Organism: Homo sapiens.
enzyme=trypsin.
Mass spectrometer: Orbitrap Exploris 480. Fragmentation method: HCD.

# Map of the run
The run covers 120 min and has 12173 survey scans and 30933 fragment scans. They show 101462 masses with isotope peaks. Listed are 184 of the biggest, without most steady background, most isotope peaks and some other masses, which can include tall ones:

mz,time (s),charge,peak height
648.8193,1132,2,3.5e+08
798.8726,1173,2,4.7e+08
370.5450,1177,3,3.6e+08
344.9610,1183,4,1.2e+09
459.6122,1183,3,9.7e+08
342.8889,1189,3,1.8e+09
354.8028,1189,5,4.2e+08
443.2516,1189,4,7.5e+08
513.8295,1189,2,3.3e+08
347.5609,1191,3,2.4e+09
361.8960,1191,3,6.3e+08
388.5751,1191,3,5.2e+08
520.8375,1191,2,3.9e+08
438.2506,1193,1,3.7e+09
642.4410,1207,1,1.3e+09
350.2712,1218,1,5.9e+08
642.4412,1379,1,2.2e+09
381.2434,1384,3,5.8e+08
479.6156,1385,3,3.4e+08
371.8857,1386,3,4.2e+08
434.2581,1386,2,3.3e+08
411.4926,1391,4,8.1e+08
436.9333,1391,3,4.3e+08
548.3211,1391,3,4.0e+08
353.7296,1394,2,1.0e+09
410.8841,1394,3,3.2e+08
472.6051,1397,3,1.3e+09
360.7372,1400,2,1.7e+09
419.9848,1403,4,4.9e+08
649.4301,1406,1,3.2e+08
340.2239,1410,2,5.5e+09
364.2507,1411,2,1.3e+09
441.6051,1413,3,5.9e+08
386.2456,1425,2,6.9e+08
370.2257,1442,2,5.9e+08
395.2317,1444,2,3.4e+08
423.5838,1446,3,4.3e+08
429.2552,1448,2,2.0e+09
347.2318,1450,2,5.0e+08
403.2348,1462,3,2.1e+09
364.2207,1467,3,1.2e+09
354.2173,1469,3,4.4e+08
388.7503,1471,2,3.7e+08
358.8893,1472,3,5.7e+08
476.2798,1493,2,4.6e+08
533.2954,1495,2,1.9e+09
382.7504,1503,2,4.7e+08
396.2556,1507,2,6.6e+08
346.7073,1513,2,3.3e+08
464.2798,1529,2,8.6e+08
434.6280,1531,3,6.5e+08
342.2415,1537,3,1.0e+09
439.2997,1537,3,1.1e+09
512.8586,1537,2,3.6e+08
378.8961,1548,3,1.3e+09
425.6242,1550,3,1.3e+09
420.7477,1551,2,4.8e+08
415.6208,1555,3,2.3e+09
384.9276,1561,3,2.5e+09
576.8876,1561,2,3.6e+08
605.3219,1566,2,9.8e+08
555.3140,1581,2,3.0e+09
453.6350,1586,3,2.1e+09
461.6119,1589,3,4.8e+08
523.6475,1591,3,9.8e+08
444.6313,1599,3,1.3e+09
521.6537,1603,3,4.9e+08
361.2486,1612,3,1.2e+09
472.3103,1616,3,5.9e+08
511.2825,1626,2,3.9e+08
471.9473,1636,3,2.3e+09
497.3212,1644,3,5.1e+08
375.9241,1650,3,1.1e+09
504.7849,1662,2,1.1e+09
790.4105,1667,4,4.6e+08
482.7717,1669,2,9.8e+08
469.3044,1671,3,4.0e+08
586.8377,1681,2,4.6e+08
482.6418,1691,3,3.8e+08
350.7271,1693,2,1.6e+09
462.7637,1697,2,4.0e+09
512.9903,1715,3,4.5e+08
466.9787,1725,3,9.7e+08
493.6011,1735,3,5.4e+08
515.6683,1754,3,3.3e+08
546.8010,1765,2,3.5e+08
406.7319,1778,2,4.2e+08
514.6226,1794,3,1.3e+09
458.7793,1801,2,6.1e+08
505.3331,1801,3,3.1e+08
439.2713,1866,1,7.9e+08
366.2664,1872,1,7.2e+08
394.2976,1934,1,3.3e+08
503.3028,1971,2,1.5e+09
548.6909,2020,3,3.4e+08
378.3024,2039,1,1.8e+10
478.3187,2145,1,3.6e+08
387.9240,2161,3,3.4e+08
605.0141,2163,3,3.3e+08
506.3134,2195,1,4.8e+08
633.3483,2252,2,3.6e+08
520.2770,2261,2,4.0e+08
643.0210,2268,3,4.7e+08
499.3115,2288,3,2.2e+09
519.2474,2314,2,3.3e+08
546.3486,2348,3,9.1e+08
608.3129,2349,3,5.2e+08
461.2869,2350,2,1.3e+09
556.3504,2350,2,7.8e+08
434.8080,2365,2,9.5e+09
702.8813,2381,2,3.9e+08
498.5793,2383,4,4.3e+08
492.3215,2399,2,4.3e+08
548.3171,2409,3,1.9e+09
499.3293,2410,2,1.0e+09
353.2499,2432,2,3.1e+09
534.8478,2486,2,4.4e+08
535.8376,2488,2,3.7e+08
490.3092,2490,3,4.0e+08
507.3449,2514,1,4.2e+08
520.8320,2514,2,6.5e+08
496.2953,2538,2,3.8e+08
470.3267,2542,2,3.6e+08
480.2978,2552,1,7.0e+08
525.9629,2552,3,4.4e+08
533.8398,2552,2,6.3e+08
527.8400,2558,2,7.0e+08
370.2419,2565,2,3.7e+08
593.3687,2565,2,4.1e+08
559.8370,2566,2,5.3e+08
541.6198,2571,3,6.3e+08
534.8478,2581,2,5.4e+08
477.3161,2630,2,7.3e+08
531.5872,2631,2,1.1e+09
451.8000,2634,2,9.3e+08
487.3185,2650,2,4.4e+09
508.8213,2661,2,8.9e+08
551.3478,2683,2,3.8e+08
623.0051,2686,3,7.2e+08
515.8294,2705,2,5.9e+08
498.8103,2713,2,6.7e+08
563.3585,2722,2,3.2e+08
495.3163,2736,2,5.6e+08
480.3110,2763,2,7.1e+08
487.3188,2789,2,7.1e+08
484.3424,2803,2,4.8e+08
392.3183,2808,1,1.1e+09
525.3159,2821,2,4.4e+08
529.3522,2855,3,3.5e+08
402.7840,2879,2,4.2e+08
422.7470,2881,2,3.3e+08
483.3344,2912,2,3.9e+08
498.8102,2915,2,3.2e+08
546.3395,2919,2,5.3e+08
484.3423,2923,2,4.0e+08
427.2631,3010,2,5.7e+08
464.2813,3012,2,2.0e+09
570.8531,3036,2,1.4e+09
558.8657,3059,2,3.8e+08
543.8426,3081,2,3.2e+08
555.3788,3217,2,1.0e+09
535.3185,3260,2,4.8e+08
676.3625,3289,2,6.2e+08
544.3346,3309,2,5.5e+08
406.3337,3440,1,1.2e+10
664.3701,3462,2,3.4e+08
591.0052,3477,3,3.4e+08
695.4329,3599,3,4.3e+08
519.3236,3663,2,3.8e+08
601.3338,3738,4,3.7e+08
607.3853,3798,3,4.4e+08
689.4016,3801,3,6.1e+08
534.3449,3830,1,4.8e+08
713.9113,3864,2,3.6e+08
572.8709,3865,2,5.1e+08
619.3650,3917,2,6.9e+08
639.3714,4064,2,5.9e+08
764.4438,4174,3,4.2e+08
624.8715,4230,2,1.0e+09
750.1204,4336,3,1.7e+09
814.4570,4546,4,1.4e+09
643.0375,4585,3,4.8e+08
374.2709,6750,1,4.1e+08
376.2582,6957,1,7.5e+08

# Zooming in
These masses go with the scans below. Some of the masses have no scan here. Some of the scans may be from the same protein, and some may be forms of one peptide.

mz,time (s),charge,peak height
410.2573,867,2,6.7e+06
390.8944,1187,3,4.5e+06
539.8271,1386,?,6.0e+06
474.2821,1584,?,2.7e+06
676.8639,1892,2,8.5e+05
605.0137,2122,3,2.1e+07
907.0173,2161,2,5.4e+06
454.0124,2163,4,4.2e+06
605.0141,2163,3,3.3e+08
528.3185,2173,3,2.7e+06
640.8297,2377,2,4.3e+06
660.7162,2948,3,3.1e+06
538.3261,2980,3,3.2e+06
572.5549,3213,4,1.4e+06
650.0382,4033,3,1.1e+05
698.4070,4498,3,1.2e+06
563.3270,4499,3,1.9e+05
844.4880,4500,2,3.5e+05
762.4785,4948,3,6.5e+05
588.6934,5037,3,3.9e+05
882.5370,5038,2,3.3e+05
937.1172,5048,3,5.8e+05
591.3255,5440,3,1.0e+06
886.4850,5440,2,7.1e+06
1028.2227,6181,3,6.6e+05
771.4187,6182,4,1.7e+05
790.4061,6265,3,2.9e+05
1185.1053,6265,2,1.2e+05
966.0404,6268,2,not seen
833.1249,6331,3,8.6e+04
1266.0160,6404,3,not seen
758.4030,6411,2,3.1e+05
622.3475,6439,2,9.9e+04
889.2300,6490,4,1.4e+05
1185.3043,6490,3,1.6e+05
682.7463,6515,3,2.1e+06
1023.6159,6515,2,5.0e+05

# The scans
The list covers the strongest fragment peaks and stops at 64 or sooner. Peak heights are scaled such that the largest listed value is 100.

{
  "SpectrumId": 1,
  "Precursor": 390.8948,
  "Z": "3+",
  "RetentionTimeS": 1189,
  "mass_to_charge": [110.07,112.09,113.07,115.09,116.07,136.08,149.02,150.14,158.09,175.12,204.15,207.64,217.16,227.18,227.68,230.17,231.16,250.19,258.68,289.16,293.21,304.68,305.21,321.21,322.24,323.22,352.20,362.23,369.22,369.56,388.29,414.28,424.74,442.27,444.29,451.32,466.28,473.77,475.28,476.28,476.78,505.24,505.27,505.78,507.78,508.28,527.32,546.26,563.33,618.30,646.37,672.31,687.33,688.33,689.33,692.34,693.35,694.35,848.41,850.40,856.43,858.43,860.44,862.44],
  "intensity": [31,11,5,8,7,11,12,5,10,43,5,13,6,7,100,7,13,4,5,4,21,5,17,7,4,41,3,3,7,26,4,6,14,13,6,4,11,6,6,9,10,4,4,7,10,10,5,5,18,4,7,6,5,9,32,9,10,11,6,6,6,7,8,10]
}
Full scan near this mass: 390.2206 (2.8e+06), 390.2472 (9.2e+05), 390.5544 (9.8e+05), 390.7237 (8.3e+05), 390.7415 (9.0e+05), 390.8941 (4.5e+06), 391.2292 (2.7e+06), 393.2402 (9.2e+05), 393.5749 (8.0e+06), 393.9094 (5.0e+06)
Peak annotations:
- y1+, 175.12
- y3+, 369.22
- y4+, 466.28
- y5+, 563.33
- b1++, 231.16
- b2++, 304.68
- y1-NH3+, 158.09
- y3-NH3+, 352.20
- y6-CH4SO+, 646.37
- precursor-CH4SO+++, 369.56
- imm(R-NH3), 112.09
- intact tag, 305.21
Rank 1: [TMTpro]-RM[Oxidation]PPPPR
Conf.: 99%
Protein: Serine/arginine repetitive matrix protein 1 (SRRM1, Q8IYB3)

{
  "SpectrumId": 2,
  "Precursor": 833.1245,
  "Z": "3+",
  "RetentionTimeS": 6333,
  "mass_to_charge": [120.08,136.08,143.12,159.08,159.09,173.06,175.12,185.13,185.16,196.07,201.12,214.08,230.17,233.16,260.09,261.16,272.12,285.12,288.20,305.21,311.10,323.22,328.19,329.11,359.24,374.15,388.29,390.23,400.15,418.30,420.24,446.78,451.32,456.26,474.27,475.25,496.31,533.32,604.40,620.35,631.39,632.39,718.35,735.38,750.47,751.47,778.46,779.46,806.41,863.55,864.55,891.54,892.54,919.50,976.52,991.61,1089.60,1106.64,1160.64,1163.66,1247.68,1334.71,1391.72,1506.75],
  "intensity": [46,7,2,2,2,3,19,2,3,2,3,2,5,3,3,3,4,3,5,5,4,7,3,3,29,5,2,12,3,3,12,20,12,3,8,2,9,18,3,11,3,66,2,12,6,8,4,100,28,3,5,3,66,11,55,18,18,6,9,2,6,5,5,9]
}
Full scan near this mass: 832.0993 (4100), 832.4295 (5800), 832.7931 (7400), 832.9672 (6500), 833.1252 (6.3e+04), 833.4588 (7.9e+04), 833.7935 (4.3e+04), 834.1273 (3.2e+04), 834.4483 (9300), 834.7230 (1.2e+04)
Peak annotations:
- y1+, 175.12
- y2+, 288.20
- y3+, 359.24
- y4+, 474.27
- y6+, 735.38
- y7+, 806.41
- y8+, 919.50
- y9+, 976.52
- y10+, 1089.60
- y11+, 1160.64
- y12+, 1247.68
- y13+, 1334.71
- y14+, 1391.72
- y15+, 1506.75
- b1+, 420.24
- b2+, 533.32
- b3+, 632.39
- b4+, 779.46
- b5+, 892.54
- b6+, 991.61
- b7+, 1106.64
- b8+, 1163.66
- y4-H2O+, 456.26
- y6-NH3+, 718.35
- a3+, 604.40
- a4+, 751.47
- a5+, 864.55
- internal-SA, 159.08
- internal-DG, 173.06
- internal-AL, 185.13
- internal-FL-CO, 233.16
- internal-DGS, 260.09
- internal-FL, 261.16
- internal-VDG, 272.12
- internal-LVD, 328.19
- internal-FLVD, 475.25
- imm(F), 120.08
- intact tag, 305.21
Rank 1: [TMTpro]-DIVFLVDGSSALGLANFN[Deamidated]AIR
Conf.: 55%
Close rivals: [TMTpro]-DIVFLVDGSSALGLAN[Deamidated]FNAIR (40%)
Protein: Collagen alpha-3(VI) chain (COL6A3, P12111)

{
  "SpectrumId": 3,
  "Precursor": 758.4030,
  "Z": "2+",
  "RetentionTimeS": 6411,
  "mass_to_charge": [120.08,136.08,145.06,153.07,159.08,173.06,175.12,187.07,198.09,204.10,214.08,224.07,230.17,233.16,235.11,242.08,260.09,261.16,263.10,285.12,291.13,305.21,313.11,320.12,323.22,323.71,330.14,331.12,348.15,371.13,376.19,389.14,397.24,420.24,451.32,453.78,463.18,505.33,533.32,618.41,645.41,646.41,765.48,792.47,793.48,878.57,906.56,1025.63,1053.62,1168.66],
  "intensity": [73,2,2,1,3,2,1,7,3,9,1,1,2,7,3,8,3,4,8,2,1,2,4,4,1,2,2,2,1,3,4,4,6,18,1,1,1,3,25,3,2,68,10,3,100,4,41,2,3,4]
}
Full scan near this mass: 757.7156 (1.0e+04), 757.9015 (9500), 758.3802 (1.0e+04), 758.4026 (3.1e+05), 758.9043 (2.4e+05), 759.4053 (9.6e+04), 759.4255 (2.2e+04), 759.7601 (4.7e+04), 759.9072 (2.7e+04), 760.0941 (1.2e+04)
Peak annotations:
- y2+, 204.10
- y3+, 291.13
- y4+, 348.15
- y5+, 463.18
- b1+, 420.24
- b2+, 533.32
- b3+, 646.41
- b4+, 793.48
- b5+, 906.56
- b6+, 1053.62
- b7+, 1168.66
- y2-NH3+, 187.07
- y4-H2O+, 330.14
- y4-NH3+, 331.12
- a2+, 505.33
- a3+, 618.41
- a4+, 765.48
- a5+, 878.57
- a6+, 1025.63
- internal-GS, 145.06
- internal-SA, 159.08
- internal-DG, 173.06
- internal-LF-CO, 233.16
- internal-FD-CO, 235.11
- internal-DGS-H2O, 242.08
- internal-DGS, 260.09
- internal-LF, 261.16
- internal-FD, 263.10
- internal-FDG, 320.12
- internal-LFD, 376.19
- imm(F), 120.08
- intact tag, 305.21
Rank 1: [TMTpro]-DILFLFDGSAN
Conf.: 99%
Protein: Collagen alpha-3(VI) chain (COL6A3, P12111)

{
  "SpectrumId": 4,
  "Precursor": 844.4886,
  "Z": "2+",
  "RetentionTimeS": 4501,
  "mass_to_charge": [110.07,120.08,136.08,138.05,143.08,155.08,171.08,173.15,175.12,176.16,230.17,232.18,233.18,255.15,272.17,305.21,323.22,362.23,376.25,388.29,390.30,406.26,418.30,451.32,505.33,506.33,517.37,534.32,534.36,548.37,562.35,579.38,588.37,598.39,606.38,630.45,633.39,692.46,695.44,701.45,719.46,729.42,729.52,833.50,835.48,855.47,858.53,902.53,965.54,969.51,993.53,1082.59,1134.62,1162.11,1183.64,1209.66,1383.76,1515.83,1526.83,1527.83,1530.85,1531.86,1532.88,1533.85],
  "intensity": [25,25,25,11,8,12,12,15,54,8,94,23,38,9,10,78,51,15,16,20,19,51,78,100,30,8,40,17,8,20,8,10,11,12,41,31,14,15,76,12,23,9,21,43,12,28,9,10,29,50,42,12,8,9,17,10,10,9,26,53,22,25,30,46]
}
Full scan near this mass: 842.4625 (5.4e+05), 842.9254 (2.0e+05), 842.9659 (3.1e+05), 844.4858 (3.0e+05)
Peak annotations:
- y1+, 451.32
- y2+, 598.39
- y3+, 695.44
- y4+, 855.47
- y5+, 969.51
- y6+, 1082.59
- y7+, 1183.64
- b1+, 406.26
- b2+, 505.33
- b3+, 606.38
- b4+, 719.46
- b5+, 833.50
- b6+, 993.53
- b3-H2O+, 588.37
- b4-H2O+, 701.45
- a6+, 965.54
- precursor-H2O++, 835.48
- imm(F), 120.08
- intact tag, 305.21
Rank 1: [TMTpro]-TVTINC[Carbamidomethyl]PFK[TMTpro]
Conf.: 99%
Protein: Polymeric immunoglobulin receptor (PIGR, P01833)

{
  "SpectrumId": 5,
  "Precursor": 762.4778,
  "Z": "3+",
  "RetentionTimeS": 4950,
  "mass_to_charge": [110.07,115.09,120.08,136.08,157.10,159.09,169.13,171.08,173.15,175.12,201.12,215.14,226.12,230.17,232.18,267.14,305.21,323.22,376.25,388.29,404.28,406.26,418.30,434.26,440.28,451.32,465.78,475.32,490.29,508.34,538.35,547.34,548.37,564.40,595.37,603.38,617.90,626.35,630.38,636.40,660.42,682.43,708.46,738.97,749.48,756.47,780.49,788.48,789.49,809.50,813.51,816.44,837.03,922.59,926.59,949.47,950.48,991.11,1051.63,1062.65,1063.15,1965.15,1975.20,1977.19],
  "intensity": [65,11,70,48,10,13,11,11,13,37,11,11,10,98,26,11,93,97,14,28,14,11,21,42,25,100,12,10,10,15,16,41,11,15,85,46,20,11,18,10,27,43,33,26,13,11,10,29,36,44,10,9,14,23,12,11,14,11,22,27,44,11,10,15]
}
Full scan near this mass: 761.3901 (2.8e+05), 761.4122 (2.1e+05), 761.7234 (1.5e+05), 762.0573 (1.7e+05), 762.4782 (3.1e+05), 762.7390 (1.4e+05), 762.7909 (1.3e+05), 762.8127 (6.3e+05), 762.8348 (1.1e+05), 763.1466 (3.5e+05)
Peak annotations:
- y1+, 451.32
- y2+, 538.35
- y3+, 595.37
- y4+, 708.46
- y5+, 809.50
- y6+, 922.59
- y8++, 749.48
- y9++, 813.51
- y11++, 926.59
- b1+, 434.26
- b2+, 547.34
- b3+, 660.42
- b4+, 788.48
- b6++, 682.43
- b7++, 738.97
- b8++, 789.49
- b8-H2O++, 780.49
- b9-H2O++, 837.03
- a1+, 406.26
- precursor-H2O+++, 756.47
- intact tag, 305.21
Rank 1: [TMTpro]-ELIQK[TMTpro]E[Methyl]LTIGSK[TMTpro]
Conf.: 85%
Protein: Protein S100-A6 (S100A6, P06703)

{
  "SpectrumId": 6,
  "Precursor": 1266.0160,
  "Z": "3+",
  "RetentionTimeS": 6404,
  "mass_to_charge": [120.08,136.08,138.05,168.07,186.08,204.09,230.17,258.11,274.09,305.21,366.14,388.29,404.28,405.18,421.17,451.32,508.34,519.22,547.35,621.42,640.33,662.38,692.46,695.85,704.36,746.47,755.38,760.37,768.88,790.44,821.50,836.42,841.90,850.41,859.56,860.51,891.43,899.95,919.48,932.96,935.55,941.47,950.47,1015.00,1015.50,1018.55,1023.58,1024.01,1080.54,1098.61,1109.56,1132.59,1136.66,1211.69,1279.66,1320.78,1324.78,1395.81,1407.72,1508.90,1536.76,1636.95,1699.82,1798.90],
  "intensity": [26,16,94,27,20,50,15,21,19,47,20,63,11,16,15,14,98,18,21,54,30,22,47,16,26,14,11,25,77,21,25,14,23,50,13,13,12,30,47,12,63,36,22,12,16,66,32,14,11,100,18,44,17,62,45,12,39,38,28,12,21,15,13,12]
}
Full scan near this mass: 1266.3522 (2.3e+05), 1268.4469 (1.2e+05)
Peak annotations:
- y2+, 508.34
- y3+, 621.42
- y4+, 692.46
- y5+, 821.50
- y6+, 935.55
- y7+, 1098.61
- y8+, 1211.69
- y9+, 1324.78
- y10+, 1395.81
- y11+, 1508.90
- y13+, 1636.95
- b2+, 547.35
- b3+, 662.38
- b4+, 790.44
- b5+, 919.48
- b6+, 1018.55
- b7+, 1132.59
- b8+, 1279.66
- b8++, 640.33
- b9+, 1407.72
- b9++, 704.36
- b10+, 1536.76
- b10++, 768.88
- b11+, 1699.82
- b11++, 850.41
- b12+, 1798.90
- b12++, 899.95
- b13++, 950.47
- b14++, 1024.01
- b15++, 1080.54
- b9-NH3++, 695.85
- b10-NH3++, 760.37
- b11-NH3++, 841.90
- b13-H2O++, 941.47
- b14-H2O++, 1015.00
- b14-NH3++, 1015.50
- internal-QE, 258.11
- internal-FQE, 405.18
- internal-QEY, 421.17
- internal-NFQE, 519.22
- internal-EALK[TMTpro], 746.47
- imm(F), 120.08
- imm(Y), 136.08
- intact tag, 305.21
Rank 1: NK[TMTpro]DQEVNFQEYVTFLGALALIYNEALK[TMTpro]G
Conf.: 98%
Protein: Protein S100-A6 (S100A6, P06703)

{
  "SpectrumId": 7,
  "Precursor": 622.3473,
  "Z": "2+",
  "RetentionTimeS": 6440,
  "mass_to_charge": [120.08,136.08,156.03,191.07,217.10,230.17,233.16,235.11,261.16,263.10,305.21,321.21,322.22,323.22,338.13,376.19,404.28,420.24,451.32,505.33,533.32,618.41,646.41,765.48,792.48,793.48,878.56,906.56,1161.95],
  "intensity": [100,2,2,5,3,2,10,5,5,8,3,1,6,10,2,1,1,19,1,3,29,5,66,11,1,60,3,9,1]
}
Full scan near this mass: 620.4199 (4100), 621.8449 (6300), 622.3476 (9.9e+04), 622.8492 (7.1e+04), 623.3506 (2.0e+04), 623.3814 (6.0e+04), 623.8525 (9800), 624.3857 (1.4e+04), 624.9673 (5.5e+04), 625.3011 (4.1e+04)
Compared with scan 3, the neutral mass is about 272.11 Da lighter. Recurring here: scan 3's b1+, b2+, b3+, b4+ and b5+. Shifted by that mass: that scan's y5+ to 191.07 (y2+ here).
Peak annotations:
- y2+, 191.07
- y3+, 338.13
- b1+, 420.24
- b2+, 533.32
- b3+, 646.41
- b4+, 793.48
- b5+, 906.56
- a2+, 505.33
- a3+, 618.41
- a4+, 765.48
- a5+, 878.56
- internal-LF-CO, 233.16
- internal-FD-CO, 235.11
- internal-LF, 261.16
- internal-FD, 263.10
- internal-LFD, 376.19
- imm(F), 120.08
- intact tag, 305.21
Rank 1: [TMTpro]-DILFLFDG
Conf.: 99%
Protein: Collagen alpha-3(VI) chain (COL6A3, P12111)

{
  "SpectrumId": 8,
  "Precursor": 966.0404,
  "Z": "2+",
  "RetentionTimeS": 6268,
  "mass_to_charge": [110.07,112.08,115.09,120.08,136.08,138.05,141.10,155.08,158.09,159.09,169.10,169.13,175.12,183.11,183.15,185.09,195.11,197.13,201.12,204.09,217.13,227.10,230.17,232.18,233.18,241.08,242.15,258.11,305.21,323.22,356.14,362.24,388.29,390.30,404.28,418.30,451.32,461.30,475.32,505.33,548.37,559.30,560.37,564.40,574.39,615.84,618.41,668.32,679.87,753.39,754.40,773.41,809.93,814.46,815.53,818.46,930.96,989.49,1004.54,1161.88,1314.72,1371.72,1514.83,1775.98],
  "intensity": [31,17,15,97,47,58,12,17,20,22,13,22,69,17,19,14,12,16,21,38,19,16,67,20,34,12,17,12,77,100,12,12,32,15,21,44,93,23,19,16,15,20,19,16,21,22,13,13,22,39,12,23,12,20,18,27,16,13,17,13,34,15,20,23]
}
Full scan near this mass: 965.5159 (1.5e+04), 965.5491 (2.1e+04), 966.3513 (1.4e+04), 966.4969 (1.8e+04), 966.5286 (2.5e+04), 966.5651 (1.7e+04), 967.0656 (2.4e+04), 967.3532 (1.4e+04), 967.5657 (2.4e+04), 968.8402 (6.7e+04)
Peak annotations:
- y1+, 451.32
- y4+, 814.46
- y8+, 1371.72
- b1+, 362.24
- b2+, 461.30
- b3+, 560.37
- b5+, 818.46
- b6+, 1004.54
- imm(F), 120.08
- imm(W), 159.09
- intact tag, 305.21
Rank 1: [TMTpro]-GVVEEWLSEFK[TMTpro]
Conf.: 99%
Protein: Hyccin (HYCC1, Q9BYI3)

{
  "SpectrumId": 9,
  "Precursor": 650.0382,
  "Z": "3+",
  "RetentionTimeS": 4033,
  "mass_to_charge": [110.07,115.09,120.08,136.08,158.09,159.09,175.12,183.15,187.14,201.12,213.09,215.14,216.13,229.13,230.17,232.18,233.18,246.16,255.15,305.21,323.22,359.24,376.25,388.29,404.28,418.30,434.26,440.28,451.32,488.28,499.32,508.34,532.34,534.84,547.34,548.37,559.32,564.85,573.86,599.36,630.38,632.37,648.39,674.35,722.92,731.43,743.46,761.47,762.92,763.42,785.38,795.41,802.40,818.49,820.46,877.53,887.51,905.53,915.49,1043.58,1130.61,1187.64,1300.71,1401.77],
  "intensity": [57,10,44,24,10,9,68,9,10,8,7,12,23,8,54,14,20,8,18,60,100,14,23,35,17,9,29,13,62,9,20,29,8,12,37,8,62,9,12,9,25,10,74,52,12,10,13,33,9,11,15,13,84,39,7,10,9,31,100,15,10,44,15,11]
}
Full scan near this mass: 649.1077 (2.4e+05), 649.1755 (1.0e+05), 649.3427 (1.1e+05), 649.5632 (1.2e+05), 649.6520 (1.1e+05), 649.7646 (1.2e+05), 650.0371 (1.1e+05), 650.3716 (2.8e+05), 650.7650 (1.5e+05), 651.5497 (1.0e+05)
Peak annotations:
- y1+, 175.12
- y2+, 246.16
- y3+, 359.24
- y4+, 488.28
- y5+, 559.32
- y6+, 674.35
- y7+, 802.40
- y8+, 915.49
- b8++, 573.86
- y1-NH3+, 158.09
- y2-NH3+, 229.13
- y7-NH3+, 785.38
- b8-H2O++, 564.85
- a2+, 215.14
- intact tag, 305.21
Rank 1: ELTIGSK[TMTpro]LQDAEIAR
Conf.: 99%
Protein: Protein S100-A6 (S100A6, P06703)

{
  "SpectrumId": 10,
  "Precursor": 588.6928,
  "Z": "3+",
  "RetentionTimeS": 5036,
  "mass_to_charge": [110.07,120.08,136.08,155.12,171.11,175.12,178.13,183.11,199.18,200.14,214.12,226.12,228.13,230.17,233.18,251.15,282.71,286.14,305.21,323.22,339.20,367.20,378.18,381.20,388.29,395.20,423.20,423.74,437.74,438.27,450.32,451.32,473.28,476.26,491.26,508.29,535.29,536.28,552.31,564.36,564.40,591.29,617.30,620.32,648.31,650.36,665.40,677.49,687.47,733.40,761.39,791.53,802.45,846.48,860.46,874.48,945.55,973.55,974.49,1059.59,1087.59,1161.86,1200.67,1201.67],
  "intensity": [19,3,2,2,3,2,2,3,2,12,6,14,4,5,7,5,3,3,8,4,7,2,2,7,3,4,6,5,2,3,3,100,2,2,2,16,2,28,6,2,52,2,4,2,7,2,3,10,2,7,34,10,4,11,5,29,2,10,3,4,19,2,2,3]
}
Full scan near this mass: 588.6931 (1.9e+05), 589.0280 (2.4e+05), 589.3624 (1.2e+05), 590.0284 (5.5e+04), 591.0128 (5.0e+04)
Peak annotations:
- y1+, 451.32
- y2+, 564.40
- y2++, 282.71
- y3+, 677.49
- y4+, 791.53
- b2+, 171.11
- b3+, 286.14
- b5+, 536.28
- b7+, 761.39
- b7++, 381.20
- b8+, 874.48
- b8++, 437.74
- b9+, 973.55
- b10+, 1087.59
- b11+, 1200.67
- b10-H2O++, 535.29
- a5+, 508.29
- a7+, 733.40
- a8+, 846.48
- a9+, 945.55
- a10+, 1059.59
- internal-NL-CO, 200.14
- internal-VN, 214.12
- internal-PQ, 226.12
- internal-NL, 228.13
- internal-LH, 251.15
- internal-PQI, 339.20
- internal-GDLH, 423.20
- internal-PQIV, 438.27
- internal-LHPQ, 476.26
- internal-PQIVN, 552.31
- internal-PQIVNL, 665.40
- imm(H), 110.07
- intact tag, 305.21
- b11+ isotope, 1201.67
Rank 1: IGDLHPQIVNLLK[TMTpro]
Conf.: 98%
Protein: Collagen alpha-3(VI) chain (COL6A3, P12111)

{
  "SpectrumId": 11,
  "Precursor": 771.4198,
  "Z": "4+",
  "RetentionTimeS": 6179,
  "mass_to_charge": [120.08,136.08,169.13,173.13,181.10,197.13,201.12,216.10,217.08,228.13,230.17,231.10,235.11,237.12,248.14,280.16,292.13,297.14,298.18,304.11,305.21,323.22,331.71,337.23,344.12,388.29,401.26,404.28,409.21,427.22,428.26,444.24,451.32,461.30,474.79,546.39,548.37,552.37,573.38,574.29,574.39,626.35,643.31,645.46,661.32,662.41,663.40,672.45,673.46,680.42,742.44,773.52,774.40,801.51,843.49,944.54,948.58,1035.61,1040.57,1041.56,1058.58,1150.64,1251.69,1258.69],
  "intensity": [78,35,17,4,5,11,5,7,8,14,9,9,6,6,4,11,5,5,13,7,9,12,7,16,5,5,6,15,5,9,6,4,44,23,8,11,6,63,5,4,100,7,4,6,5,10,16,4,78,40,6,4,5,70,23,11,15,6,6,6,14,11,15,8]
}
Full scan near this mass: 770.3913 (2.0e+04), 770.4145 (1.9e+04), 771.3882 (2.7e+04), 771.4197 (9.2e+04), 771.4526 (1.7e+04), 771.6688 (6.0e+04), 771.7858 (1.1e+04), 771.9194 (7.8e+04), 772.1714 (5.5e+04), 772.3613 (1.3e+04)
Peak annotations:
- y1+, 451.32
- y2+, 552.37
- y3+, 680.42
- y4+, 843.49
- y5+, 944.54
- y6+, 1058.58
- y8+, 1258.69
- b1+, 404.28
- b2+, 461.30
- b3+, 574.39
- b4+, 673.46
- b5+, 801.51
- b6+, 948.58
- b7+, 1035.61
- b8+, 1150.64
- b9+, 1251.69
- y3-H2O+, 662.41
- y3-NH3+, 663.40
- y3-H2O++, 331.71
- y6-H2O+, 1040.57
- y6-NH3+, 1041.56
- a3+, 546.39
- a4+, 645.46
- a5+, 773.52
- internal-PV-CO, 169.13
- internal-VT-CO, 173.13
- internal-PV, 197.13
- internal-VT, 201.12
- internal-NT, 216.10
- internal-DT, 217.08
- internal-VQ, 228.13
- internal-TE, 231.10
- internal-FS, 235.11
- internal-TPV-H2O, 280.16
- internal-YQ, 292.13
- internal-TPV, 298.18
- internal-SDT, 304.11
- internal-PVTE, 427.22
- internal-PVTEF, 574.29
- internal-PVTEFS, 661.32
- imm(F), 120.08
- imm(Y), 136.08
- intact tag, 305.21
Rank 1: [TMTpro]-VGLVQFSDTPVTEFSLNTYQTK[TMTpro]
Conf.: 99%
Protein: Collagen alpha-3(VI) chain (COL6A3, P12111)

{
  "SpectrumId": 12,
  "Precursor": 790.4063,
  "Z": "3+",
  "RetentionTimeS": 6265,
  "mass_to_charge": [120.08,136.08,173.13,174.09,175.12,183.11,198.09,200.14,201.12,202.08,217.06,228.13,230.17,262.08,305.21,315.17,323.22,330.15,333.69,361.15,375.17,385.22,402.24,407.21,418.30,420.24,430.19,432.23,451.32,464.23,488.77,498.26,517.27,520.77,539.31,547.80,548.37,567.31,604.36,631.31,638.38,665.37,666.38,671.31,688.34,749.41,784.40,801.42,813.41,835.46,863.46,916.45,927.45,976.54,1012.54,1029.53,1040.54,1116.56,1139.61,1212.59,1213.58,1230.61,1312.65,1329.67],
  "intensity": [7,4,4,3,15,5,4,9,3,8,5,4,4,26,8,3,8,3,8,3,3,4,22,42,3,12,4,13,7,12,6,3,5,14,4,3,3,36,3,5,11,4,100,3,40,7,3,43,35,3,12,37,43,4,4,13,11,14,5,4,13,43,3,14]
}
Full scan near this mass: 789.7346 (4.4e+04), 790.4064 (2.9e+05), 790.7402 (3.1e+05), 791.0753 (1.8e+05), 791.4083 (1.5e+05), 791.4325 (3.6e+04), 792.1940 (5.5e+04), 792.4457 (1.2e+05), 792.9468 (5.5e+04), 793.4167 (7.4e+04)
Peak annotations:
- y1+, 175.12
- y3+, 402.24
- y4+, 517.27
- y5+, 631.31
- y6+, 688.34
- y7+, 801.42
- y8+, 916.45
- y9+, 1029.53
- y10+, 1116.56
- y11+, 1230.61
- y12+, 1329.67
- b1+, 420.24
- b2+, 567.31
- b3+, 666.38
- b4+, 813.41
- b5+, 927.45
- b6+, 1040.54
- b7+, 1139.61
- y3-NH3+, 385.22
- y6-NH3+, 671.31
- y11-H2O+, 1212.59
- y11-NH3+, 1213.58
- y12-NH3+, 1312.65
- b4-CH4SO+, 749.41
- b5-CH4SO+, 863.46
- b6-CH4SO+, 976.54
- a2+, 539.31
- a3+, 638.38
- a6+, 1012.54
- precursor-H2O+++, 784.40
- internal-SL-CO, 173.13
- internal-NS-CO, 174.09
- internal-SL-H2O, 183.11
- internal-NL-CO, 200.14
- internal-SL, 201.12
- internal-NS, 202.08
- internal-NL, 228.13
- internal-M[Oxidation]N, 262.08
- internal-NSL, 315.17
- internal-VM[Oxidation]N, 361.15
- internal-M[Oxidation]NL, 375.17
- internal-NSLD, 430.19
- imm(F), 120.08
- intact tag, 305.21
Rank 1: [TMTpro]-DFVM[Oxidation]NLVNSLDIGNDNIR
Conf.: 99%
Protein: Collagen alpha-3(VI) chain (COL6A3, P12111)

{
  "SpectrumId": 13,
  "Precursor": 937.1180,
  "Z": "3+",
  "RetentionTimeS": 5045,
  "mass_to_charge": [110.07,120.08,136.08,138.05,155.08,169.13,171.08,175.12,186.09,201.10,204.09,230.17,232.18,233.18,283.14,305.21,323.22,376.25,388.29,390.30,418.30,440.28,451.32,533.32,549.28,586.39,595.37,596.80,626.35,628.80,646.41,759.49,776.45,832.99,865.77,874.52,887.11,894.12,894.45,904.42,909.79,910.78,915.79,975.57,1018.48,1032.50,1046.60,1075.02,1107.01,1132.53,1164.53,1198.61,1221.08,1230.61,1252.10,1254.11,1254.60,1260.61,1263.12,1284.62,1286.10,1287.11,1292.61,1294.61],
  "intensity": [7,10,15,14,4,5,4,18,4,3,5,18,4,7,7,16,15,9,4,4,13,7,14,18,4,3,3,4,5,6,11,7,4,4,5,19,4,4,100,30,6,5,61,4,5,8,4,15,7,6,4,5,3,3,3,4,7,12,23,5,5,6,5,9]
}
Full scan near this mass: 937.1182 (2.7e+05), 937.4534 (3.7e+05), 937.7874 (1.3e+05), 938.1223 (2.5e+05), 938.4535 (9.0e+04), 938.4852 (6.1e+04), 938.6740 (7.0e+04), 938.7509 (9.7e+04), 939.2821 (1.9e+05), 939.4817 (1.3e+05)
Peak annotations:
- y1+, 175.12
- b1+, 418.30
- b2+, 533.32
- b3+, 646.41
- b4+, 759.49
- b5+, 874.52
- b6+, 975.57
- b7+, 1046.60
- y4-CH4SO+, 549.28
- a1+, 390.30
- precursor-CH4SO+++, 915.79
- imm(F), 120.08
- imm(Y), 136.08
- intact tag, 305.21
Rank 1: [TMTpro]-LDILDTAGQEEFGAM[Oxidation]REQYM[Oxidation]R
Conf.: 90%
Protein: Ras-related protein R-Ras (RRAS, P10301) (or a close relative)

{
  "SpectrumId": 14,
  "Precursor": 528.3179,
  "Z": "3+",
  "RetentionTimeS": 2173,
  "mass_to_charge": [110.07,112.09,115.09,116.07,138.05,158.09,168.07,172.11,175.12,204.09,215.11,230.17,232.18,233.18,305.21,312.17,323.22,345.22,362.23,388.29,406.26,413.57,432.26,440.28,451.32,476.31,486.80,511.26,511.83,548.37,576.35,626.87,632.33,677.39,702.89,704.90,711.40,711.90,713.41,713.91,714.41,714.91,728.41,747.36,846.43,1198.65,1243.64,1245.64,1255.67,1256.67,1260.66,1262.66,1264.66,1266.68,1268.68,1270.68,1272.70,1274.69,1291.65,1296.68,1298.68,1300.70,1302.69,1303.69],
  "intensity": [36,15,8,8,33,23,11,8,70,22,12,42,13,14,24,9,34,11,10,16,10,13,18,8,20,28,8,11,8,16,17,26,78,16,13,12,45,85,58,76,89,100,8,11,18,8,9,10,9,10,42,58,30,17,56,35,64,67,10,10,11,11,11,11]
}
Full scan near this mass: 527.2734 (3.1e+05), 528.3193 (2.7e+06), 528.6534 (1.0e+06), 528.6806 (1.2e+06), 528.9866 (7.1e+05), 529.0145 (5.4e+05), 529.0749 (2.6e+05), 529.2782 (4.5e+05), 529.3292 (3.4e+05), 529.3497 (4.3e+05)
Peak annotations:
- y1+, 175.12
- y4+, 432.26
- y6+, 632.33
- y7+, 747.36
- y8+, 846.43
- b3++, 476.31
- b4++, 511.83
- b5++, 576.35
- b6++, 626.87
- y1-NH3+, 158.09
- y2-NH3+, 215.11
- imm(R-NH3), 112.09
- intact tag, 305.21
Rank 1: [TMTpro]-K[TMTpro]VDAETVGR
Conf.: 99%
Protein: Uridine 5'-monophosphate synthase (UMPS, P11172)

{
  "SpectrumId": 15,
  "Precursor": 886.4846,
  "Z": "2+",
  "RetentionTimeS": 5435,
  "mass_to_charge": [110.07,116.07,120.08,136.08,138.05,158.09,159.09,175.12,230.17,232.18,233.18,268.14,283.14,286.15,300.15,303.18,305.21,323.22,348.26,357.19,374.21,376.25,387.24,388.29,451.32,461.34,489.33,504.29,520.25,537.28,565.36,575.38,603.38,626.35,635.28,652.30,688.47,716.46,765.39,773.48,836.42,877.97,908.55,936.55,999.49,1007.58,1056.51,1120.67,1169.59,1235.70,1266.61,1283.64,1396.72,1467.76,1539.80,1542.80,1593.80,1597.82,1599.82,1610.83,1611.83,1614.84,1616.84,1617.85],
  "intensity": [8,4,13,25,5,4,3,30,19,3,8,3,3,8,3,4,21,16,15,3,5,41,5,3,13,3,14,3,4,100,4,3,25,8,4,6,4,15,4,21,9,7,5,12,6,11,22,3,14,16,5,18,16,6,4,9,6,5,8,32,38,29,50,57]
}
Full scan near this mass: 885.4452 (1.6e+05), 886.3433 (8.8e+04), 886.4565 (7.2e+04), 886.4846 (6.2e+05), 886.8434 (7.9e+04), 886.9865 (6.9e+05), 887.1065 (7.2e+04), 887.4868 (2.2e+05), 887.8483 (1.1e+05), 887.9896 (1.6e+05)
Peak annotations:
- y1+, 175.12
- y2+, 303.18
- y3+, 374.21
- y4+, 537.28
- y5+, 652.30
- y6+, 765.39
- y7+, 836.42
- y8+, 999.49
- y9+, 1056.51
- y10+, 1169.59
- y11+, 1283.64
- y12+, 1396.72
- b1+, 376.25
- b2+, 489.33
- b3+, 603.38
- b4+, 716.46
- b5+, 773.48
- b6+, 936.55
- b7+, 1007.58
- b8+, 1120.67
- b9+, 1235.70
- y1-NH3+, 158.09
- y2-NH3+, 286.15
- y3-NH3+, 357.19
- y4-NH3+, 520.25
- y5-NH3+, 635.28
- y11-NH3+, 1266.61
- a1+, 348.26
- a2+, 461.34
- a3+, 575.38
- a4+, 688.47
- a6+, 908.55
- precursor-NH3++, 877.97
- internal-ALD, 300.15
- imm(Y), 136.08
- intact tag, 305.21
Rank 1: [TMTpro]-ALNLGYALDYAQR
Conf.: 99%
Protein: Collagen alpha-3(VI) chain (COL6A3, P12111)

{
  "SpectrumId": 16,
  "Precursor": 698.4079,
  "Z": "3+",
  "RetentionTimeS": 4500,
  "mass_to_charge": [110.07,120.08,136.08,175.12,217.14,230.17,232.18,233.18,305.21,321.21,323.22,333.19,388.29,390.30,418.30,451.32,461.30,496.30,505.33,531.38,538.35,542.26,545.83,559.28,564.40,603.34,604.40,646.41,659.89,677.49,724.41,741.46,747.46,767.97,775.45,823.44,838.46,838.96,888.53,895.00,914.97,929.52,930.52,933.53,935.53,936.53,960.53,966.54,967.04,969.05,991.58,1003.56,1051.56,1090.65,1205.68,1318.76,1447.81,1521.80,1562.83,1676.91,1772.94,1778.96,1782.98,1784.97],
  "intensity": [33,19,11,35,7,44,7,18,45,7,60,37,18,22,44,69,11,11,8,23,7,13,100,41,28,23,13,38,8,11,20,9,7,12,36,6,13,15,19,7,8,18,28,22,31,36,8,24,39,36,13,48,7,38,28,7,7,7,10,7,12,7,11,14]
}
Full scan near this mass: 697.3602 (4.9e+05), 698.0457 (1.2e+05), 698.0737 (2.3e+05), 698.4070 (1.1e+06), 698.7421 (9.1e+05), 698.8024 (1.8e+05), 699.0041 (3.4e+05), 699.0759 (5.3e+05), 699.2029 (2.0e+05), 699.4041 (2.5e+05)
Peak annotations:
- y1+, 175.12
- y3+, 333.19
- y5+, 559.28
- y6+, 991.58
- y6++, 496.30
- y7+, 1090.65
- y7++, 545.83
- y8+, 1205.68
- y8++, 603.34
- y9+, 1318.76
- y9++, 659.89
- y10+, 1447.81
- y10++, 724.41
- y11+, 1562.83
- y12++, 838.46
- b1+, 418.30
- b2+, 531.38
- b3+, 646.41
- b4+, 775.45
- b5+, 888.53
- b6+, 1003.56
- b8++, 767.97
- y5-NH3+, 542.26
- a1+, 390.30
- a4+, 747.46
- intact tag, 305.21
- y12++ isotope, 838.96
Rank 1: [TMTpro]-IIDELN[Deamidated]VK[TMTpro]PEGTR
Conf.: 99%
Protein: Collagen alpha-3(VI) chain (COL6A3, P12111)

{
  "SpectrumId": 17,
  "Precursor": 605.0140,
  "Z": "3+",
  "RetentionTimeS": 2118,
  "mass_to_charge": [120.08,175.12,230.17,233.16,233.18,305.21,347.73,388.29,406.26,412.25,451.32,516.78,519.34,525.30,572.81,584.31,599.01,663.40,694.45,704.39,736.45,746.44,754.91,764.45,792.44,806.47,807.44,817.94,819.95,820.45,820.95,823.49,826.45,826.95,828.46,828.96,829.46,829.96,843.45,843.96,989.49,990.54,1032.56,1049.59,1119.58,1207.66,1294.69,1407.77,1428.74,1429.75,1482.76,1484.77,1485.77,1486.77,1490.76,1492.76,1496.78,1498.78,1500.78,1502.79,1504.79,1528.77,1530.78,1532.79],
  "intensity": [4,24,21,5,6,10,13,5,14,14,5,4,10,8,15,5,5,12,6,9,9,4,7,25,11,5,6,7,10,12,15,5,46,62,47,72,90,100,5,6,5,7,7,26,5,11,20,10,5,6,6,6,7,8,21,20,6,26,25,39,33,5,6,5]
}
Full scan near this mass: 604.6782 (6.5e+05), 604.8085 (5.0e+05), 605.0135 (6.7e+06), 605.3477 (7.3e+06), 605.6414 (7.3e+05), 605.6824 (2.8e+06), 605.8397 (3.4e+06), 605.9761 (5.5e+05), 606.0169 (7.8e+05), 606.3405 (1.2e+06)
Peak annotations:
- y1+, 175.12
- y3+, 694.45
- y3++, 347.73
- y4+, 823.49
- y4++, 412.25
- y6+, 1049.59
- y6++, 525.30
- y8+, 1207.66
- y9+, 1294.69
- y10+, 1407.77
- y10++, 704.39
- b1+, 406.26
- b2+, 519.34
- b4+, 663.40
- b5+, 764.45
- b7+, 990.54
- b8+, 1119.58
- y4-NH3+, 806.47
- y6-NH3+, 1032.56
- y6-NH3++, 516.78
- b5-H2O+, 746.44
- a5+, 736.45
- precursor-H2O+++, 599.01
- intact tag, 305.21
Rank 1: [TMTpro]-TLSGTPEESK[TMTpro]R
Conf.: 99%
Protein: a variant or close relative of Collagen alpha-3(VI) chain (COL6A3, P12111)

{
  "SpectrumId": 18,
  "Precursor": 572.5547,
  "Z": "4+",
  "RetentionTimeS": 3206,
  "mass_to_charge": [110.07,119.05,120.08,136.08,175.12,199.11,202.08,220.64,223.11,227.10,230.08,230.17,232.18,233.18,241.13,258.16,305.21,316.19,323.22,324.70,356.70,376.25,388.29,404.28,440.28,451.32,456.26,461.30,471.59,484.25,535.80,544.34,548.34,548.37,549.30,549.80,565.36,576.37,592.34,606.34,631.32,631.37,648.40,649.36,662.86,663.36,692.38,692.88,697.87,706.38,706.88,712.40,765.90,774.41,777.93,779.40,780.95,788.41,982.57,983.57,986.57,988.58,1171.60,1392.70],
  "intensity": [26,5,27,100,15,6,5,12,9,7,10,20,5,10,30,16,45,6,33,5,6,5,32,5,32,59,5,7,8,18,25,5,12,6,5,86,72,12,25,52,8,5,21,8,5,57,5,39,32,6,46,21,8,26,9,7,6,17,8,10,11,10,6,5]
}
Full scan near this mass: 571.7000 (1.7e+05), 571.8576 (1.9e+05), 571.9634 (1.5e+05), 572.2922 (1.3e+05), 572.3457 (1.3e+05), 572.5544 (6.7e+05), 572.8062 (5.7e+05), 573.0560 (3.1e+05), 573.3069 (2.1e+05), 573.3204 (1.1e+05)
Peak annotations:
- y1+, 451.32
- y2+, 565.36
- y3+, 712.40
- y3++, 356.70
- b6++, 549.80
- b7++, 606.34
- b8++, 663.36
- b9++, 706.88
- b10++, 788.41
- y2-NH3+, 548.34
- y3-CH4SO+, 648.40
- y3-CH4SO++, 324.70
- y7-H2O+, 1171.60
- b9-H2O++, 697.87
- b10-H2O++, 779.40
- internal-PE-CO, 199.11
- internal-NS, 202.08
- internal-PE, 227.10
- imm(F), 120.08
- imm(Y), 136.08
- intact tag, 305.21
Rank 1: [TMTpro]-TRPEFYLNSYM[Oxidation]NK[TMTpro]
Conf.: 99%
Protein: Collagen alpha-3(VI) chain (COL6A3, P12111)

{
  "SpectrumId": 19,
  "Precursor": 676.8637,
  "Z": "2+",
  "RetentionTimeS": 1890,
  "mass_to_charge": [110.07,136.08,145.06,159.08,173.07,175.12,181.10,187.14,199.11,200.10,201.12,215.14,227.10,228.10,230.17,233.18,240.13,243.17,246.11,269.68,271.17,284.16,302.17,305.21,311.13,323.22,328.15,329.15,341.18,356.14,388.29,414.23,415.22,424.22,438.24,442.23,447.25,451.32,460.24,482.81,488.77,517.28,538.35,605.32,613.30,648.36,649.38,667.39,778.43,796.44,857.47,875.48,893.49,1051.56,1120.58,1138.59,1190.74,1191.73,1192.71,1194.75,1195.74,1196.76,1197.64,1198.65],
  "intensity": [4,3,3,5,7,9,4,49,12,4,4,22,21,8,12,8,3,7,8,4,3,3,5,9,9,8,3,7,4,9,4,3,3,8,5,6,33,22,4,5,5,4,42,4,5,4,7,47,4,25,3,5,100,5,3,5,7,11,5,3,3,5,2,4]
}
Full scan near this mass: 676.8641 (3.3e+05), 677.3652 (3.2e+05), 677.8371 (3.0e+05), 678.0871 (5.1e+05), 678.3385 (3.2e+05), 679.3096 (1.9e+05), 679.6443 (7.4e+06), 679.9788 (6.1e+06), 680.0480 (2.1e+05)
Peak annotations:
- y1+, 451.32
- y2+, 538.35
- y3+, 667.39
- y4+, 796.44
- y5+, 893.49
- y5++, 447.25
- y7+, 1051.56
- y8+, 1138.59
- b2+, 215.14
- b3+, 302.17
- b5+, 460.24
- y3-H2O+, 649.38
- y4-H2O+, 778.43
- y5-H2O+, 875.48
- y5-H2O++, 438.24
- y6-H2O++, 488.77
- y7-H2O++, 517.28
- y8-H2O+, 1120.58
- b3-H2O+, 284.16
- b4-H2O+, 341.18
- b5-H2O+, 442.23
- a2+, 187.14
- internal-SG, 145.06
- internal-GT, 159.08
- internal-TP-H2O, 181.10
- internal-TP, 199.11
- internal-LS, 201.12
- internal-PE, 227.10
- internal-SGT-H2O, 228.10
- internal-SGT, 246.11
- internal-TPE, 328.15
- internal-PEE, 356.14
- intact tag, 305.21
Rank 1: TLSGTPEESK[TMTpro]
Conf.: 99%
Protein: a variant or close relative of Collagen alpha-3(VI) chain (COL6A3, P12111)

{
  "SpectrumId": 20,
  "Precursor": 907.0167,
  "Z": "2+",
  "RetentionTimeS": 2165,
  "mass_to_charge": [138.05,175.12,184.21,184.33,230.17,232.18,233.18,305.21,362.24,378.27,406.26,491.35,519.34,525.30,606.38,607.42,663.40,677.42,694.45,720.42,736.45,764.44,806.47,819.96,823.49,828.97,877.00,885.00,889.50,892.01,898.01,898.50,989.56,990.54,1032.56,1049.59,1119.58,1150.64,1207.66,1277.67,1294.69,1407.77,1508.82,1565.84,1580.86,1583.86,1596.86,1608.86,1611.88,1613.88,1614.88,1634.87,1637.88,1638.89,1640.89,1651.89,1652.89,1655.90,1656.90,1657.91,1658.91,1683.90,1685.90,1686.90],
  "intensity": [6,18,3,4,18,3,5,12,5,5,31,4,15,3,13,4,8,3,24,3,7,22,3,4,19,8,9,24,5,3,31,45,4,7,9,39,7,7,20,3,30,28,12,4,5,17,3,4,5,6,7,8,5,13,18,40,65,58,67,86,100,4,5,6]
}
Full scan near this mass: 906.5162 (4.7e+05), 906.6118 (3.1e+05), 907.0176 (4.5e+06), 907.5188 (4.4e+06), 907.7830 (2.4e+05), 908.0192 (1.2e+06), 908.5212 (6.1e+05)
Same neutral mass as scan 17, in a different charge state. Recurring here: that scan's y1+, y3+, y4+, y6+, y6++, y8+, y9+ and y10+.
Peak annotations:
- y1+, 175.12
- y2+, 607.42
- y3+, 694.45
- y4+, 823.49
- y6+, 1049.59
- y6++, 525.30
- y7+, 1150.64
- y8+, 1207.66
- y9+, 1294.69
- y10+, 1407.77
- b1+, 406.26
- b2+, 519.34
- b3+, 606.38
- b4+, 663.40
- b5+, 764.44
- b7+, 990.54
- b8+, 1119.58
- b10++, 819.96
- y3-NH3+, 677.42
- y4-NH3+, 806.47
- y6-NH3+, 1032.56
- y9-NH3+, 1277.67
- a1+, 378.27
- a2+, 491.35
- a5+, 736.45
- precursor-H2O++, 898.01
- precursor-NH3++, 898.50
- intact tag, 305.21
Rank 1: [TMTpro]-TLSGTPEESK[TMTpro]R
Conf.: 99%
Protein: a variant or close relative of Collagen alpha-3(VI) chain (COL6A3, P12111)

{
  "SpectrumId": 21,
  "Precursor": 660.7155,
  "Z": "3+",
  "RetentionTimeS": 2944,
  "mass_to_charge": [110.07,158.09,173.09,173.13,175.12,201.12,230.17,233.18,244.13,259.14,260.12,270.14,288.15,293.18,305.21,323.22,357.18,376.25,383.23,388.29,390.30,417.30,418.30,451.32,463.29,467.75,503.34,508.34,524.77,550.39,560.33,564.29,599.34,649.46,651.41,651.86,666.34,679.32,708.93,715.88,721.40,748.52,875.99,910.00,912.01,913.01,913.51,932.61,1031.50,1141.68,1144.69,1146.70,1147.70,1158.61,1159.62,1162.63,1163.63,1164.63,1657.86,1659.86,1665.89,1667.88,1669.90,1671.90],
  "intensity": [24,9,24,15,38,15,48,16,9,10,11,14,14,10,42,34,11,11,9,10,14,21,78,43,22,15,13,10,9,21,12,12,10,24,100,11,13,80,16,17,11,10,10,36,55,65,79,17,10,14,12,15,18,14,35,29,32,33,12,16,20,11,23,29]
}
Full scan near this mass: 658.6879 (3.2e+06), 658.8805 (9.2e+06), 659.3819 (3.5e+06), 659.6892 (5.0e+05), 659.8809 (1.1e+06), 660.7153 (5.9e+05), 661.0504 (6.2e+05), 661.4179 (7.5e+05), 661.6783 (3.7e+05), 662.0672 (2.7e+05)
Peak annotations:
- y1+, 451.32
- y2+, 550.39
- y3+, 649.46
- y4+, 748.52
- y6+, 932.61
- y9++, 651.41
- y10++, 708.93
- b3+, 564.29
- b4+, 679.32
- b6++, 467.75
- b7++, 524.77
- b10++, 666.34
- b11++, 715.88
- b7-NH3+, 1031.50
- internal-PSVV, 383.23
- intact tag, 305.21
Rank 1: [TMTpro]-SGDDVRNPSVVVK[TMTpro]
Conf.: 99%
Protein: Collagen alpha-3(VI) chain (COL6A3, P12111)

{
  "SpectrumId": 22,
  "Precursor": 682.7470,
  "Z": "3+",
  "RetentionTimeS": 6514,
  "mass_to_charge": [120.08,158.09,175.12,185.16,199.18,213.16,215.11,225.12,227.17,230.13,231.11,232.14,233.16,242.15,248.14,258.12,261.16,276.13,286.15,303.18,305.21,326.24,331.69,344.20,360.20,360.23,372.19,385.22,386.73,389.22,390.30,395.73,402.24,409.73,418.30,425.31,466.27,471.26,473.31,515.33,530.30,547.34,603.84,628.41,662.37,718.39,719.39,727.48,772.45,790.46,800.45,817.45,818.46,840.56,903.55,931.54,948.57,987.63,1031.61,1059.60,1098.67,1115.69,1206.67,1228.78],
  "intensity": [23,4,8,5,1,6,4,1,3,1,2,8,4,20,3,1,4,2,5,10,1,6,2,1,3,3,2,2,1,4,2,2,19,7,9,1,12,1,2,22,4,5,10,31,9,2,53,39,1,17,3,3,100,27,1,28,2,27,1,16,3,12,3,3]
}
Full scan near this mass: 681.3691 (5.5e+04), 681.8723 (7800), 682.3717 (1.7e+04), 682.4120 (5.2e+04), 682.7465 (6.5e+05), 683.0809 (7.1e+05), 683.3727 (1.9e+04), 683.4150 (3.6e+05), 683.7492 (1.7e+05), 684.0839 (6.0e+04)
Peak annotations:
- y1+, 175.12
- y2+, 232.14
- y3+, 303.18
- y4+, 402.24
- y5+, 515.33
- y6+, 628.41
- y7+, 727.48
- y8+, 840.56
- y9+, 987.63
- y10+, 1115.69
- y11+, 1228.78
- b1+, 418.30
- b2+, 547.34
- b3+, 662.37
- b4+, 719.39
- b5+, 818.46
- b6+, 931.54
- b7+, 1059.60
- b8+, 1206.67
- y1-NH3+, 158.09
- y2-NH3+, 215.11
- y3-NH3+, 286.15
- y4-NH3+, 385.22
- y10-NH3+, 1098.67
- b5-H2O+, 800.45
- a1+, 390.30
- a5+, 790.46
- a6+, 903.55
- a7+, 1031.61
- internal-VL-CO, 185.16
- internal-LL-CO, 199.18
- internal-VL, 213.16
- internal-LL, 227.17
- internal-FL-CO, 233.16
- internal-LQ, 242.15
- internal-QF-CO, 248.14
- internal-FL, 261.16
- internal-QF, 276.13
- internal-LVL, 326.24
- internal-FLV, 360.23
- internal-LQF, 389.22
- internal-VLLV, 425.31
- internal-FLVL, 473.31
- imm(F), 120.08
- intact tag, 305.21
Rank 1: [TMTpro]-IEDGVLQFLVLLVAGR
Conf.: 99%
Protein: Collagen alpha-3(VI) chain (COL6A3, P12111)

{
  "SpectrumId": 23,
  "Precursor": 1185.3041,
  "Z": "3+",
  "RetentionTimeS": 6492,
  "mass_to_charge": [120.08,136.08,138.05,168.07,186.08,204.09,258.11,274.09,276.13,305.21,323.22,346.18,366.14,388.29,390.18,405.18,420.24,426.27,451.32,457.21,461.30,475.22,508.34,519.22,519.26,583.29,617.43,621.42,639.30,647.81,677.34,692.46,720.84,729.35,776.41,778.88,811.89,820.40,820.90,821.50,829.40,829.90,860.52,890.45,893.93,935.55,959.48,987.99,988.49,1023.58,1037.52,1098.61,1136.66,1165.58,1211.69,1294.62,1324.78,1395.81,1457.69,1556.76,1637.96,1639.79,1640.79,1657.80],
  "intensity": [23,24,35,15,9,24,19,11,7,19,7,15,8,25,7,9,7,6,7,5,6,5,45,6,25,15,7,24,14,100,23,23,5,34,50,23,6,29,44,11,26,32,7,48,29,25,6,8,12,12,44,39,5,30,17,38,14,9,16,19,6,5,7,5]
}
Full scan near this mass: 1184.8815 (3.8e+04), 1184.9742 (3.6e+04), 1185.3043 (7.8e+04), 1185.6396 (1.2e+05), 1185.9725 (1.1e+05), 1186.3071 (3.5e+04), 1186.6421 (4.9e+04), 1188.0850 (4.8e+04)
Compared with scan 6, the neutral mass is about 242.14 Da lighter. Recurring here: that scan's y3+, y4+, y5+, y6+, y7+, y8+, y9+ and y10+. Shifted by that mass: scan 6's b3+ to 420.24 (b1+ here), b5+ to 677.34 (b3+ here), b6+ to 776.41 (b4+ here), b7+ to 890.45 (b5+ here), b8+ to 1037.52 (b6+ here).
Peak annotations:
- y2+, 508.34
- y3+, 621.42
- y4+, 692.46
- y5+, 821.50
- y6+, 935.55
- y7+, 1098.61
- y8+, 1211.69
- y9+, 1324.78
- y10+, 1395.81
- b1+, 420.24
- b3+, 677.34
- b4+, 776.41
- b5+, 890.45
- b6+, 1037.52
- b7+, 1165.58
- b8+, 1294.62
- b9+, 1457.69
- b10+, 1556.76
- b11+, 1657.80
- b11-H2O+, 1639.79
- internal-QE, 258.11
- internal-FQ, 276.13
- internal-NFQ, 390.18
- internal-FQE, 405.18
- internal-NFQE, 519.22
- internal-ALK[TMTpro], 617.43
- imm(F), 120.08
- imm(Y), 136.08
- intact tag, 305.21
- b11-H2O+ isotope, 1640.79
Rank 1: [TMTpro]-DQEVNFQEYVTFLGALALIYNEALK[TMTpro]G
Conf.: 99%
Protein: Protein S100-A6 (S100A6, P06703)

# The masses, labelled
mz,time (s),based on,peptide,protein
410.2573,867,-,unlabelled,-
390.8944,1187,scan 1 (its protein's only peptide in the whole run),[TMTpro]-RM[Oxidation]PPPPR,SRRM1 (rests on one peptide)
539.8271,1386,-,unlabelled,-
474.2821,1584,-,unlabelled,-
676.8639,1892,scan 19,TLSGTPEESK[TMTpro],a variant or close relative of COL6A3
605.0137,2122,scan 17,[TMTpro]-TLSGTPEESK[TMTpro]R,a variant or close relative of COL6A3
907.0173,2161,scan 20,[TMTpro]-TLSGTPEESK[TMTpro]R,a variant or close relative of COL6A3
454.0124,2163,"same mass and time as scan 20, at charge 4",[TMTpro]-TLSGTPEESK[TMTpro]R,a variant or close relative of COL6A3
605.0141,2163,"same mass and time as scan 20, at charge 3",[TMTpro]-TLSGTPEESK[TMTpro]R,a variant or close relative of COL6A3
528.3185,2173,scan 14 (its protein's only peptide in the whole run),[TMTpro]-K[TMTpro]VDAETVGR,UMPS (rests on one peptide)
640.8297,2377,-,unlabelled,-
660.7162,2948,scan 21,[TMTpro]-SGDDVRNPSVVVK[TMTpro],COL6A3
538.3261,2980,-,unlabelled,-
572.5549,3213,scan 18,[TMTpro]-TRPEFYLNSYM[Oxidation]NK[TMTpro],COL6A3
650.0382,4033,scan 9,ELTIGSK[TMTpro]LQDAEIAR,S100A6
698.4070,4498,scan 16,[TMTpro]-IIDELN[Deamidated]VK[TMTpro]PEGTR,COL6A3
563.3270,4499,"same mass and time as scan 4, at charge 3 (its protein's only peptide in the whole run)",[TMTpro]-TVTINC[Carbamidomethyl]PFK[TMTpro],PIGR (rests on one peptide)
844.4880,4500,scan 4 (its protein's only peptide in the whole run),[TMTpro]-TVTINC[Carbamidomethyl]PFK[TMTpro],PIGR (rests on one peptide)
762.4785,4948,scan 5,[TMTpro]-ELIQK[TMTpro]E[Methyl]LTIGSK[TMTpro],S100A6
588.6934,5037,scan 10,IGDLHPQIVNLLK[TMTpro],COL6A3
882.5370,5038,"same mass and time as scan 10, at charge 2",IGDLHPQIVNLLK[TMTpro],COL6A3
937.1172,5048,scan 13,[TMTpro]-LDILDTAGQEEFGAM[Oxidation]REQYM[Oxidation]R,RRAS (or a close relative)
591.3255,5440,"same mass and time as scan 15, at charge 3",[TMTpro]-ALNLGYALDYAQR,COL6A3
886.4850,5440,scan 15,[TMTpro]-ALNLGYALDYAQR,COL6A3
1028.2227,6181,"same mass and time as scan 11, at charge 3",[TMTpro]-VGLVQFSDTPVTEFSLNTYQTK[TMTpro],COL6A3
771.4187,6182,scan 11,[TMTpro]-VGLVQFSDTPVTEFSLNTYQTK[TMTpro],COL6A3
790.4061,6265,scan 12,[TMTpro]-DFVM[Oxidation]NLVNSLDIGNDNIR,COL6A3
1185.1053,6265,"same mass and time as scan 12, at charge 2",[TMTpro]-DFVM[Oxidation]NLVNSLDIGNDNIR,COL6A3
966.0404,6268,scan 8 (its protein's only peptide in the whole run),[TMTpro]-GVVEEWLSEFK[TMTpro],HYCC1 (rests on one peptide)
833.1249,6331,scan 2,[TMTpro]-DIVFLVDGSSALGLANFN[Deamidated]AIR (site uncertain),COL6A3
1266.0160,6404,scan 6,NK[TMTpro]DQEVNFQEYVTFLGALALIYNEALK[TMTpro]G,S100A6
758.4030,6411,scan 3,[TMTpro]-DILFLFDGSAN,COL6A3
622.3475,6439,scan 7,[TMTpro]-DILFLFDG,COL6A3
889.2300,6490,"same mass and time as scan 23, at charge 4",[TMTpro]-DQEVNFQEYVTFLGALALIYNEALK[TMTpro]G,S100A6
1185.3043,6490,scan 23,[TMTpro]-DQEVNFQEYVTFLGALALIYNEALK[TMTpro]G,S100A6
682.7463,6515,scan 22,[TMTpro]-IEDGVLQFLVLLVAGR,COL6A3
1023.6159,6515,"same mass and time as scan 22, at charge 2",[TMTpro]-IEDGVLQFLVLLVAGR,COL6A3

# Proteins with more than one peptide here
- Scans 2, 3, 7, 10, 11, 12, 15, 16, 17, 18, 19, 20, 21 and 22: 13 peptides of Collagen alpha-3(VI) chain (COL6A3, P12111) or of its close relatives.
- Scans 5, 6, 9 and 23: 4 peptides of Protein S100-A6 (S100A6, P06703). These scans cover residues 36-55 and 63-90 of its 90 residues.